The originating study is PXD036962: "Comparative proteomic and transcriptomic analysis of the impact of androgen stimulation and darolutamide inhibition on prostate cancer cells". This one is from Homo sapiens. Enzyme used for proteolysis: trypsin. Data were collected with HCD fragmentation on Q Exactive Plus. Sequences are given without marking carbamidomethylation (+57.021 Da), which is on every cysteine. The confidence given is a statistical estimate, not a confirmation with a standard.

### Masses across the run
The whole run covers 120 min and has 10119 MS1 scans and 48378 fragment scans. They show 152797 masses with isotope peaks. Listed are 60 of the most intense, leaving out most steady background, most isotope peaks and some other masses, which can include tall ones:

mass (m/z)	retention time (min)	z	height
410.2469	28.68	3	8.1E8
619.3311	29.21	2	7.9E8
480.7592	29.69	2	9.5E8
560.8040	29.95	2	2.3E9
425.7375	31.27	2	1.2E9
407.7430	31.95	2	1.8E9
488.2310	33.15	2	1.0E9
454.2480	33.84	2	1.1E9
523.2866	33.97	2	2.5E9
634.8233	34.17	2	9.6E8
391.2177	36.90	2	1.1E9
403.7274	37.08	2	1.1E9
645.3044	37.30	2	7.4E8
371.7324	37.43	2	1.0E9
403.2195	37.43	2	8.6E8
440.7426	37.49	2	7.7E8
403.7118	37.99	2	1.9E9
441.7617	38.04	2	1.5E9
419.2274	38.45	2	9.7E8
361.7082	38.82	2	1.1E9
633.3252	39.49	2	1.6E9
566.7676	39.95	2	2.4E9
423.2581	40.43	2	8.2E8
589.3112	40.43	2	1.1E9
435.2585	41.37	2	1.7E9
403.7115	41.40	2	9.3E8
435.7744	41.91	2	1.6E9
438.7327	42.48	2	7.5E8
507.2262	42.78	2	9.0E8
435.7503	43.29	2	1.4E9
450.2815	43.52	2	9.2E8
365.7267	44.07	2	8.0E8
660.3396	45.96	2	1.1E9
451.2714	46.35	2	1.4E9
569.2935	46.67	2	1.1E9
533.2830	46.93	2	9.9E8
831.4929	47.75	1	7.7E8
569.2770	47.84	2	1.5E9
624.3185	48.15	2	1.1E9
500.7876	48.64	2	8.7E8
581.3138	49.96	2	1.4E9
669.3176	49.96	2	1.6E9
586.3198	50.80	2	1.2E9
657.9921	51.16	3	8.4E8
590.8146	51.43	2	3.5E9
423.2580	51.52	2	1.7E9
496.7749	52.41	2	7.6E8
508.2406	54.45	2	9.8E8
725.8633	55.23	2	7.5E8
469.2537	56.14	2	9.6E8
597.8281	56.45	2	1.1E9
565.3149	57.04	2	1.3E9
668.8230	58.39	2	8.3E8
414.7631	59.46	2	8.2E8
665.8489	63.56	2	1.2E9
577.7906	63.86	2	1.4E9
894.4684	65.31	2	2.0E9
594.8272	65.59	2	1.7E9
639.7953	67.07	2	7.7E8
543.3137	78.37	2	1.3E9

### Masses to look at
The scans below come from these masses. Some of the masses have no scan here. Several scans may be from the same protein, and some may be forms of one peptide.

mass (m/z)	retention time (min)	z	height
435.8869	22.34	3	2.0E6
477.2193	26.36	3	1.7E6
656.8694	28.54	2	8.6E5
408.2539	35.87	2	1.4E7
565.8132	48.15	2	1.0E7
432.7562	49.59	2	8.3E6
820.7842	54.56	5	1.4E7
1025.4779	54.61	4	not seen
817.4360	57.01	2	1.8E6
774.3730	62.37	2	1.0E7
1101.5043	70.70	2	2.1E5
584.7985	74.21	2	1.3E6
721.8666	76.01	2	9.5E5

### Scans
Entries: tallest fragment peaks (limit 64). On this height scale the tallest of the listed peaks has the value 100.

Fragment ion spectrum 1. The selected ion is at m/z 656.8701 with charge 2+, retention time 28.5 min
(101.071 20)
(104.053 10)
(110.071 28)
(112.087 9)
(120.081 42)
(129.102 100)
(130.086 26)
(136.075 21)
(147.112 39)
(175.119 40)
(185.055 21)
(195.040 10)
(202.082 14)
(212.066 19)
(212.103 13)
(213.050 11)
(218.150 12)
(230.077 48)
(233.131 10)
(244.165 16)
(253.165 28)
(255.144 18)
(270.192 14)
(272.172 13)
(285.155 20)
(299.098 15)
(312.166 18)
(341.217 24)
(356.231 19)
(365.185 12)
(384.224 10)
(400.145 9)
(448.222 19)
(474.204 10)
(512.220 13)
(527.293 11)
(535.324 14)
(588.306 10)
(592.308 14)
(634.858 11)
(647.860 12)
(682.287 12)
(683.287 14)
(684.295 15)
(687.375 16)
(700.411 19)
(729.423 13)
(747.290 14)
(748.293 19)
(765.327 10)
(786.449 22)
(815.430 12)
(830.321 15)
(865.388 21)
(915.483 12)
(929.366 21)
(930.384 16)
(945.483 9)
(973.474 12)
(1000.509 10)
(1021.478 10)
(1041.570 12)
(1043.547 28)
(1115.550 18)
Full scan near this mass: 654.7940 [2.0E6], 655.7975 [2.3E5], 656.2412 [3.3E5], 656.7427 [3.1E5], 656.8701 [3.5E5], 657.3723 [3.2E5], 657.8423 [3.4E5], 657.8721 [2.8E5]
Proposed peptide: LRQEVVSTAGPR [99%]
Source protein: Inactive rhomboid protein 1 (RHBDF1, Q96CC6)
Annotation:
101.071 imm(Q)
112.087 imm(R-NH3)
175.119 y1
253.165 b2-NH3
255.144 y2-NH3
270.192 b2
272.172 y2
312.166 y3-NH3
527.293 b4
588.306 y6
647.860 parent-H2O++
687.375 y7
786.449 y8
915.483 y9
1041.570 b10
1043.547 y10

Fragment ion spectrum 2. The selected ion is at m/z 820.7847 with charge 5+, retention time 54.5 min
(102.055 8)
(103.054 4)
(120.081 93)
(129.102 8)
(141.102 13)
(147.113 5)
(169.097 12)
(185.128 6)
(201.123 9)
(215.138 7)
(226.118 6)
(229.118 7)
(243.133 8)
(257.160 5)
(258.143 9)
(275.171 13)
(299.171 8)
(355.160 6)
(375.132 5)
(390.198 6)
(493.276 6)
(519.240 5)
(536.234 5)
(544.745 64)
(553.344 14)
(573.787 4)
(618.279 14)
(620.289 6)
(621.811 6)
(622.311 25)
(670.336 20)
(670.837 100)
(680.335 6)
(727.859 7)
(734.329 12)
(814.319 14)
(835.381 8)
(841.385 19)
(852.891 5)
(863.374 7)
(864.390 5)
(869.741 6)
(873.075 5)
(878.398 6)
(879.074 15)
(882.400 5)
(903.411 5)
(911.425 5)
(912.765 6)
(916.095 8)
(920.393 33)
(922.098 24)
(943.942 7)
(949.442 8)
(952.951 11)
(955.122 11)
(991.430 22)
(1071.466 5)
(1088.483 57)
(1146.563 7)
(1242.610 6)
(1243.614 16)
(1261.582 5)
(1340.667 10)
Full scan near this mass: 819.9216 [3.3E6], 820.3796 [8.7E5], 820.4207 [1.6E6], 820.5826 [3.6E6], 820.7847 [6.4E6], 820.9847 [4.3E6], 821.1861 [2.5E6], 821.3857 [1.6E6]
Proposed peptide: EILHNTEKEQHTEDTVKDCVDIEVFPAGENTEDQK as its M+2 isotope [99%]
Source protein: Leucine-rich repeat flightless-interacting protein 1 (LRRFIP1, Q32MZ4)
Annotation:
102.055 a1
120.081 imm(F)
129.102 y1-H2O
141.102 internal PA-CO
147.113 y1
169.097 internal PA
201.123 internal TV
215.138 a2
226.118 internal PAG
229.118 internal DI
243.133 b2
257.160 y2-H2O
258.143 y2-NH3
275.171 y2
355.160 internal PAGE
375.132 internal DCV
390.198 y3
493.276 b4
519.240 y4
536.234 y10-NH3++
544.745 y10++
618.279 y11++
620.289 y5
680.335 b11++
734.329 y6
841.385 b21+++
852.891 b14++
863.374 y7
879.074 b22+++
903.411 b15++
920.393 y8
922.098 b23+++
943.942 b16-H2O++
952.951 b16++
955.122 b24+++
991.430 y9
1071.466 y10-NH3
1088.483 y10
1261.582 b21++

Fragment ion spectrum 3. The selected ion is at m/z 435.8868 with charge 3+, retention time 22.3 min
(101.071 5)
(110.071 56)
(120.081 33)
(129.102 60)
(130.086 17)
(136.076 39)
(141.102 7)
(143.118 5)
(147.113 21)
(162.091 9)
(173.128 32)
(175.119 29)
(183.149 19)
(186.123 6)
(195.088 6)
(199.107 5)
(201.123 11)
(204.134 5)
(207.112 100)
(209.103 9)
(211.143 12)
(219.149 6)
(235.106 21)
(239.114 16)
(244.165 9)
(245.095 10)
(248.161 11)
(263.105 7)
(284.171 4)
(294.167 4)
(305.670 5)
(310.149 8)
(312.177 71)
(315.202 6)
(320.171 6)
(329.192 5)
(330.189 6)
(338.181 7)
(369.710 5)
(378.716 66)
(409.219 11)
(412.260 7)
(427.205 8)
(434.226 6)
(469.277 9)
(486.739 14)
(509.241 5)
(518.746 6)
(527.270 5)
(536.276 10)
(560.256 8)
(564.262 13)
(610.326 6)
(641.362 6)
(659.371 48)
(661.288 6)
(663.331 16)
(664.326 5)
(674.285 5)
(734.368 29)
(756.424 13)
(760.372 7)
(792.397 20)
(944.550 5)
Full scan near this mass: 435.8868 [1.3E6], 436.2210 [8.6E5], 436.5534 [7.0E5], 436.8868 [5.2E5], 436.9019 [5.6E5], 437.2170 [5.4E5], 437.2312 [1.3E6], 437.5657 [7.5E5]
Proposed peptide: SFVTHAVHDHR [99%]
Source protein: Zinc finger homeobox protein 3 (ZFHX3, Q15911) (or a close relative)
Annotation:
110.071 imm(H)
120.081 imm(F)
175.119 y1
207.112 a2
235.106 b2
294.167 y2-H2O
310.149 internal THA
312.177 y2
320.171 internal VTH-H2O
338.181 internal VTH
409.219 internal VTHA
427.205 y3
486.739 y8++
527.270 y9-H2O++
536.276 y9++
564.262 y4
663.331 y5
734.368 y6

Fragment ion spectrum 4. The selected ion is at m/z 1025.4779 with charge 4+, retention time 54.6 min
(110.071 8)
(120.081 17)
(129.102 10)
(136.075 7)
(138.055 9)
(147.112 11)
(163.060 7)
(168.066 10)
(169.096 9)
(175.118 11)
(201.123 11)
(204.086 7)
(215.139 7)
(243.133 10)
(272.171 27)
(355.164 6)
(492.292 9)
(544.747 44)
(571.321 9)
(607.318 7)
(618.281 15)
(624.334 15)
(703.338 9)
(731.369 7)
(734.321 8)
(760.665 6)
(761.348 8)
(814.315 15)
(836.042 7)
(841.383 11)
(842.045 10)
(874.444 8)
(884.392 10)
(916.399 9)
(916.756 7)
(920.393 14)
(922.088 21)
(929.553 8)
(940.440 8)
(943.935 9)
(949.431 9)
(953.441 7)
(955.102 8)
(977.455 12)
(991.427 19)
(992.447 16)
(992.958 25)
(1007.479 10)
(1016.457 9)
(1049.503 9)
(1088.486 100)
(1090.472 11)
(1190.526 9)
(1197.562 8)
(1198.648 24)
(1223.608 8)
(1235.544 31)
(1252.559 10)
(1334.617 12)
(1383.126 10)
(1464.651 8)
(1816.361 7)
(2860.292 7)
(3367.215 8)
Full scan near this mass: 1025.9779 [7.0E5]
Proposed peptide: EILHNTEKEQHTEDTVKDCVDIEVFPAGENTEDQK as its M+1 isotope [45%]; or EILHNTEKEQ[+0.9840]HTEDTVKDCVDIEVFPAGENTEDQK [30%]; or EILHN[+0.9840]TEKEQHTEDTVKDCVDIEVFPAGENTEDQK [10%]
Deamidation and a 13C precursor both add about 1 Da.
Source protein: Leucine-rich repeat flightless-interacting protein 1 (LRRFIP1, Q32MZ4)
Annotation for the first candidate:
110.071 imm(H)
120.081 imm(F)
129.102 y1-H2O
147.112 y1
169.096 internal PA
201.123 internal TV
215.139 a2
243.133 b2
544.747 y10++
607.318 b5
618.281 y11++
734.321 y6
841.383 b21+++
920.393 y8
922.088 b23+++
943.935 b16-H2O++
955.102 b24+++
991.427 y9
992.958 y34++++
1088.486 y10
1197.562 y21++
1235.544 y11
1252.559 b21-H2O++
1334.617 y12

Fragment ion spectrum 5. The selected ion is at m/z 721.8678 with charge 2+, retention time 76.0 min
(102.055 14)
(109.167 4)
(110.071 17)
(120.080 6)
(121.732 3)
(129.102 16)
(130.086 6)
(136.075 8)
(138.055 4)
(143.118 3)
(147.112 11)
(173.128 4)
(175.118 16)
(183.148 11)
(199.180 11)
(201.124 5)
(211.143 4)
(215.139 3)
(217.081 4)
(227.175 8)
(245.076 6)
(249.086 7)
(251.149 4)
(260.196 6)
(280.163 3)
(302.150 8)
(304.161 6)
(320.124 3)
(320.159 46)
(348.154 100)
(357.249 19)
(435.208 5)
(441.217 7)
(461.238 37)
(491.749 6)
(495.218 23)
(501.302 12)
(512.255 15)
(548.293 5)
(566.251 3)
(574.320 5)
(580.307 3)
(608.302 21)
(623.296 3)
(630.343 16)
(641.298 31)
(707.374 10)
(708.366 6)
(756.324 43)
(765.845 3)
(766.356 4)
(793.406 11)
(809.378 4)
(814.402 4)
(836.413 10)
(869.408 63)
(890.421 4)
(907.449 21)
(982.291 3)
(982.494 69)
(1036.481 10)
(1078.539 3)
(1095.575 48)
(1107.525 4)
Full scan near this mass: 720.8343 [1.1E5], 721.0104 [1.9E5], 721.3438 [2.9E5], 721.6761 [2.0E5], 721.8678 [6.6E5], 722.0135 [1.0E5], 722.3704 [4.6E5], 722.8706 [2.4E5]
Proposed peptide: [+27.9949]-YGVIILDEAHER [90%]
Source protein: ATP-dependent RNA helicase DHX15 (DHX15, O43143)
Annotation:
102.055 imm(E)
110.071 imm(H)
136.075 imm(Y)
175.118 y1
199.180 internal II-CO
217.081 internal DE-CO
227.175 internal II
245.076 internal DE
249.086 b2
304.161 y2
320.159 a3
348.154 b3
435.208 y7++
441.217 y3
461.238 b4
491.749 y8++
512.255 y4
548.293 y9++
574.320 b5
641.298 y5
756.324 y6
869.408 y7
982.494 y8
1095.575 y9

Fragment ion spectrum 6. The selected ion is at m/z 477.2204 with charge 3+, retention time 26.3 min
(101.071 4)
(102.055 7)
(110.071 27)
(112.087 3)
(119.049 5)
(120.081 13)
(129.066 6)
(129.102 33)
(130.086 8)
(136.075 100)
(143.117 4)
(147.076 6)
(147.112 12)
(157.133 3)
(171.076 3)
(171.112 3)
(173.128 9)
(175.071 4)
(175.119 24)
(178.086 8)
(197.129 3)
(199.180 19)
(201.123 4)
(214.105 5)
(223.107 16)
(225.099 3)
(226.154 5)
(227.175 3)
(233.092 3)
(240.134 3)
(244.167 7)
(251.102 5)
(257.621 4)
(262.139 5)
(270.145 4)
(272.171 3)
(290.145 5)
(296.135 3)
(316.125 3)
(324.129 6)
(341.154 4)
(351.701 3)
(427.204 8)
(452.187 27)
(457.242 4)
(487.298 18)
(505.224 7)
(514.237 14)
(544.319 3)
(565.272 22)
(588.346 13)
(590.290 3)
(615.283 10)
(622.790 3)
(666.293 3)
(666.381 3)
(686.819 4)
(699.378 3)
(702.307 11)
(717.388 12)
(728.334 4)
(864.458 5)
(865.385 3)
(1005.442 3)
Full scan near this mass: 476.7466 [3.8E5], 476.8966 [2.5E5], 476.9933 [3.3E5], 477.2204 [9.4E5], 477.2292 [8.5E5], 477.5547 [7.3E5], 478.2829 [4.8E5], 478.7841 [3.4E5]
Proposed peptide: [+27.9949]-GTHQLYSTSHDR [85%]; or GT[+27.9949]HQLYSTSHDR [5%]
The doubt is over which residue is modified.
Source protein: U3 small nucleolar RNA-interacting protein 2 (RRP9, O43818)
Annotation for the first candidate:
101.071 imm(Q)
110.071 imm(H)
112.087 imm(R-NH3)
136.075 imm(Y)
175.119 y1
214.105 y3++
223.107 internal YS-CO
225.099 internal SH
233.092 internal YS-H2O
251.102 internal YS
257.621 y4++
290.145 y2
296.135 a3
324.129 b3
427.204 y3
452.187 b4
514.237 y4
565.272 b5
615.283 y5
702.307 y6
728.334 b6
865.385 y7

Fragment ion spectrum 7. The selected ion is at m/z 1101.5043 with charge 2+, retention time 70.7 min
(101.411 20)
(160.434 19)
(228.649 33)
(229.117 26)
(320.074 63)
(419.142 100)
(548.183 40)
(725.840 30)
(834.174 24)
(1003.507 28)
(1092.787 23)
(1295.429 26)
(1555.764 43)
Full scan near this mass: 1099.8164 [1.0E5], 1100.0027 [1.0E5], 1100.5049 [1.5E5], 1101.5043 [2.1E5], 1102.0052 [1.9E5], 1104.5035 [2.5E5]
Proposed peptide: [+27.9949]-CMVEVPQELETSTGHSLEK [40%]
Source protein: Leucine-rich repeat flightless-interacting protein 1 (LRRFIP1, Q32MZ4), if the peptide is right
Annotation:
229.117 internal VE
320.074 b2
419.142 b3
548.183 b4
1555.764 y14

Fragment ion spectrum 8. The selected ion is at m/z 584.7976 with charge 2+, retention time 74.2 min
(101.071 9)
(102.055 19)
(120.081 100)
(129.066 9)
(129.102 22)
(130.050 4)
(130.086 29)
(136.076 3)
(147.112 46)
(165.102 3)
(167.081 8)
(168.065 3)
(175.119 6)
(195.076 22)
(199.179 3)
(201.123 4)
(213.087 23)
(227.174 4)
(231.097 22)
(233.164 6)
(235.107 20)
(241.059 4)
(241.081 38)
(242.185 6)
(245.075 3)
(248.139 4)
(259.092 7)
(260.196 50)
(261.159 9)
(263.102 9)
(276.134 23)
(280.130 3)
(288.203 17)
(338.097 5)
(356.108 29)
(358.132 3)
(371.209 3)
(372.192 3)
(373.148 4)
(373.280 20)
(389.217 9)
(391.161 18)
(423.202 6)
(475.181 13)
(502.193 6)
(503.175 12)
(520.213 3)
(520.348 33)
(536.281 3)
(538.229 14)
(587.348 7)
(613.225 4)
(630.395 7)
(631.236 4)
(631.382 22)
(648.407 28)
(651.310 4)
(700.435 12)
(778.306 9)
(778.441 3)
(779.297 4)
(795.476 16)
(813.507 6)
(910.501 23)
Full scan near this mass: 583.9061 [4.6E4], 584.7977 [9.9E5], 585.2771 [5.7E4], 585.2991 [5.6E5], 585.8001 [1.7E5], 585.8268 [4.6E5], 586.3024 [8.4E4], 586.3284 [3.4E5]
Proposed peptide: EEDFQFILK [99%]
Source protein: Protein HID1 (HID1, Q8IV36)
Annotation:
101.071 imm(Q)
102.055 a1
120.081 imm(F)
129.102 y1-H2O
130.086 y1-NH3
147.112 y1
199.179 internal IL-CO
227.174 internal IL
231.097 a2
233.164 internal FI-CO
235.107 internal DF-CO
241.081 b2-H2O
242.185 y2-H2O
245.075 internal ED
248.139 internal FQ-CO
259.092 b2
260.196 y2
261.159 internal FI
263.102 internal DF
276.134 internal FQ
356.108 b3-H2O
373.280 y3
389.217 internal QFI
391.161 internal DFQ
423.202 internal FQF
503.175 b4-H2O
520.348 y4
536.281 internal FQFI
538.229 internal DFQF
631.236 b5-H2O
631.382 y5-NH3
648.407 y5
778.306 b6-H2O
778.441 y6-NH3
795.476 y6
910.501 y7

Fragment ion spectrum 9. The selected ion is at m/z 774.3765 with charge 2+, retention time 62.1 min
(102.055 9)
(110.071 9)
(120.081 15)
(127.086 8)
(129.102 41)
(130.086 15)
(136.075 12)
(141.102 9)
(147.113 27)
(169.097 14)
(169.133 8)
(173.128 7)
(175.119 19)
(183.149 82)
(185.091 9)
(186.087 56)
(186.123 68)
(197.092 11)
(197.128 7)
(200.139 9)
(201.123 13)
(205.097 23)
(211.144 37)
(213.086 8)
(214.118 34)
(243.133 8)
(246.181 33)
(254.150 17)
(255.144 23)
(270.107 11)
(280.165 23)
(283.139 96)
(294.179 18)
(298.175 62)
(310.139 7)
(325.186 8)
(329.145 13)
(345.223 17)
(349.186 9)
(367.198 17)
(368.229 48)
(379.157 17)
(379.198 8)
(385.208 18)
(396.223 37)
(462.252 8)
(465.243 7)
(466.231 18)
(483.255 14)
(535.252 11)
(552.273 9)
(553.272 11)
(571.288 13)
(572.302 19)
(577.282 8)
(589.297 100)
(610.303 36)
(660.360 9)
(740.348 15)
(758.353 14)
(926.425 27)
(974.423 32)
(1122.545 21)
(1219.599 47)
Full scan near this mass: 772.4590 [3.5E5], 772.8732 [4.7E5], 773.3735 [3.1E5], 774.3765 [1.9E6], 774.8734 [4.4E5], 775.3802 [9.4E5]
Proposed peptide: NVDPPVWYDTDVK [99%]
Source protein: Protein HID1 (HID1, Q8IV36)
Annotation:
129.102 y1-H2O
130.086 y1-NH3
136.075 imm(Y)
147.113 y1
186.123 a2
197.092 b2-NH3
214.118 b2
246.181 y2
294.179 internal PPV
310.139 internal DPP
329.145 b3
462.252 y4
577.282 y5
610.303 y10++
740.348 y6
758.353 internal PPVWYD
926.425 y7
1122.545 y9
1219.599 y10

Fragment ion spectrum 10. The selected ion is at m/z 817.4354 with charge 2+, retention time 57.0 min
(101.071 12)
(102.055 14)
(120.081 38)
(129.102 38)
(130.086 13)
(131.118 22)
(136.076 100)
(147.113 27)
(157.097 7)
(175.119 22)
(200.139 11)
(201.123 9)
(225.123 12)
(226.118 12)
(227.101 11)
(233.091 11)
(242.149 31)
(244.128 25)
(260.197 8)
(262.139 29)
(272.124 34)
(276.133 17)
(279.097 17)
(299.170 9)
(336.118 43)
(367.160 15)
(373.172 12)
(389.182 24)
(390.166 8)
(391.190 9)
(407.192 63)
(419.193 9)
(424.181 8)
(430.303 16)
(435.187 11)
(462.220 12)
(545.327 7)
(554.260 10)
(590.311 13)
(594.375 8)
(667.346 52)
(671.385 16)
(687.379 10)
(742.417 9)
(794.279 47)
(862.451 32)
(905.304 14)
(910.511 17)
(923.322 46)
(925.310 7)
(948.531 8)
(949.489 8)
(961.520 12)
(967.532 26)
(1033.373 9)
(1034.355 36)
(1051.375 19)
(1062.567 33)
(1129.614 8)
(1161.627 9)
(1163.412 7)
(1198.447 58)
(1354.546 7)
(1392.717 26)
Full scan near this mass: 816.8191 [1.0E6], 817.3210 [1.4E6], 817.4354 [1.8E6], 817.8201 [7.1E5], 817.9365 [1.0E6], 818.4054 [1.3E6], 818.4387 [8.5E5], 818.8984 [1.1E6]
Proposed peptide: LQGSSVTVSTEDGLLK [99%]
Source protein: Protein FAM185A (FAM185A, Q8N0U4)
Annotation:
101.071 imm(Q)
102.055 imm(E)
129.102 y1-H2O
130.086 y1-NH3
147.113 y1
225.123 b2-NH3
242.149 b2
260.197 y2
299.170 b3
430.303 y4
545.327 y5
862.451 y8
961.520 y9
1062.567 y10
1161.627 y11
1392.717 y14

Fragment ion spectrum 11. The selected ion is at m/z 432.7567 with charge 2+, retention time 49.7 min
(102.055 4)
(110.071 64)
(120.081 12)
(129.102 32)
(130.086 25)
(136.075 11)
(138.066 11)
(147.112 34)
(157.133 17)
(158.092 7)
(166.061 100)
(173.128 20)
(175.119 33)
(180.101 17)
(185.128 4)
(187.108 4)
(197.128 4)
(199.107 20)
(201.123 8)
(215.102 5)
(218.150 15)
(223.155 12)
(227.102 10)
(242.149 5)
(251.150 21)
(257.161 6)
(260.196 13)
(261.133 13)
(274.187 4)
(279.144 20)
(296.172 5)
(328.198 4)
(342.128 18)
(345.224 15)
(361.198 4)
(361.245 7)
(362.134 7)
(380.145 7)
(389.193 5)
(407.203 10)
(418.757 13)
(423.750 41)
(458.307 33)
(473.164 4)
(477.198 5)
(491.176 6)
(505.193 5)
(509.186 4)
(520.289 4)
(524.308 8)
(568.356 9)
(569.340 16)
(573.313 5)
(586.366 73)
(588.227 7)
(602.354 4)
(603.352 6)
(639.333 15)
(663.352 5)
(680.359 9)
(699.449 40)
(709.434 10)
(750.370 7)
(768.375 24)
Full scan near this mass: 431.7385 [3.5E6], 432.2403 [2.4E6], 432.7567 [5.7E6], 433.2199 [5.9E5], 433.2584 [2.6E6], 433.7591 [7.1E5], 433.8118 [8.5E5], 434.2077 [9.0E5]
Proposed peptide: [+27.9949]-HLQLAVR [90%]
Source protein: Histone H2A type 2-B (H2AC21, Q8IUE6)
Annotation:
110.071 imm(H)
138.066 a1
157.133 internal LA-CO
158.092 y1-NH3
166.061 b1
175.119 y1
185.128 internal LA
242.149 internal LQ
251.150 a2
257.161 y2-NH3
261.133 b2-H2O
274.187 y2
279.144 b2
328.198 y3-NH3
345.224 y3
389.193 b3-H2O
407.203 b3
423.750 parent-H2O++
458.307 y4
520.289 b4
569.340 y5-NH3
573.313 b5-H2O
586.366 y5
699.449 y6

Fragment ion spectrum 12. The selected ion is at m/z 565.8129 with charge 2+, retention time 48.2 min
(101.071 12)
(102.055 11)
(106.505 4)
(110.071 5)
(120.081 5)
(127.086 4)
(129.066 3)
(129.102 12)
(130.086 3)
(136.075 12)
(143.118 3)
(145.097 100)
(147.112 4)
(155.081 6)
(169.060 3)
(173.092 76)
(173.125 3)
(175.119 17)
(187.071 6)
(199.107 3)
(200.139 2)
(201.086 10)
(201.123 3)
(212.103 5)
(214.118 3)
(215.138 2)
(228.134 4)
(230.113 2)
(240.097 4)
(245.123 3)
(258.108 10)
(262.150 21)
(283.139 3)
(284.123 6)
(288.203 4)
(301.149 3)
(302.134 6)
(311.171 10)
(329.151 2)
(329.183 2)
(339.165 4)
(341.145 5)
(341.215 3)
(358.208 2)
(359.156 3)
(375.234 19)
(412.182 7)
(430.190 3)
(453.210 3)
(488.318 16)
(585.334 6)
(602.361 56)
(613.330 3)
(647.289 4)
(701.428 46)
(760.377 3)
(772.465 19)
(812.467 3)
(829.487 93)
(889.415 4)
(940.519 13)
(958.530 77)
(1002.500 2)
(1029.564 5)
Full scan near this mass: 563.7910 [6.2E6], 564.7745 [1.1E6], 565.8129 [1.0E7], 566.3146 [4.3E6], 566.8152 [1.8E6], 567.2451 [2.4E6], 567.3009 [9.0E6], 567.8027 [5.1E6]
Proposed peptide: TAEGAVNLISR [99%]
Source protein: Methylenetetrahydrofolate reductase (NADPH) (MTHFR, P42898)
Annotation:
101.071 internal GA-CO
102.055 imm(E)
129.066 internal GA
145.097 a2
155.081 b2-H2O
169.060 internal EG-H2O
173.092 b2
175.119 y1
187.071 internal EG
200.139 internal NL-CO
201.086 internal AE
201.123 internal IS
214.118 internal VN
228.134 internal NL
240.097 internal AEG-H2O
245.123 y2-NH3
258.108 internal AEG
262.150 y2
284.123 b3-H2O
302.134 b3
341.145 b4-H2O
341.215 internal NLI
358.208 y3-NH3
359.156 b4
375.234 y3
412.182 b5-H2O
430.190 b5
488.318 y4
585.334 y5-NH3
602.361 y5
701.428 y6
772.465 y7
812.467 y8-NH3
829.487 y8
940.519 y9-H2O
958.530 y9
1029.564 y10

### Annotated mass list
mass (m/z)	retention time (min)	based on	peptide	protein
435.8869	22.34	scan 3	SFVTHAVHDHR	ZFHX3 (or a close relative)
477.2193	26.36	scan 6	[+27.9949]-GTHQLYSTSHDR (site uncertain)	RRP9
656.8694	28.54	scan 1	LRQEVVSTAGPR	RHBDF1
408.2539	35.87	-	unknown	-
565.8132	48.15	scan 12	TAEGAVNLISR	MTHFR
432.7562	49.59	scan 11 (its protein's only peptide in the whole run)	[+27.9949]-HLQLAVR	H2AC21 (rests on one peptide)
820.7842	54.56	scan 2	EILHNTEKEQHTEDTVKDCVDIEVFPAGENTEDQK as its M+2 isotope	LRRFIP1
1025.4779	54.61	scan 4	EILHNTEKEQHTEDTVKDCVDIEVFPAGENTEDQK as its M+1 isotope (uncertain)	LRRFIP1
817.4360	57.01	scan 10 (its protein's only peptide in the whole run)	LQGSSVTVSTEDGLLK	FAM185A (rests on one peptide)
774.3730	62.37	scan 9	NVDPPVWYDTDVK	HID1
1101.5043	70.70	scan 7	[+27.9949]-CMVEVPQELETSTGHSLEK (only a guess)	LRRFIP1, if the peptide is right
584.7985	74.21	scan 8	EEDFQFILK	HID1
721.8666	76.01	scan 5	[+27.9949]-YGVIILDEAHER	DHX15

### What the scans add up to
- Scans 8 and 9: 2 peptides of Protein HID1 (HID1, Q8IV36). These scans cover residues 335-343 and 769-781 of its 788 residues.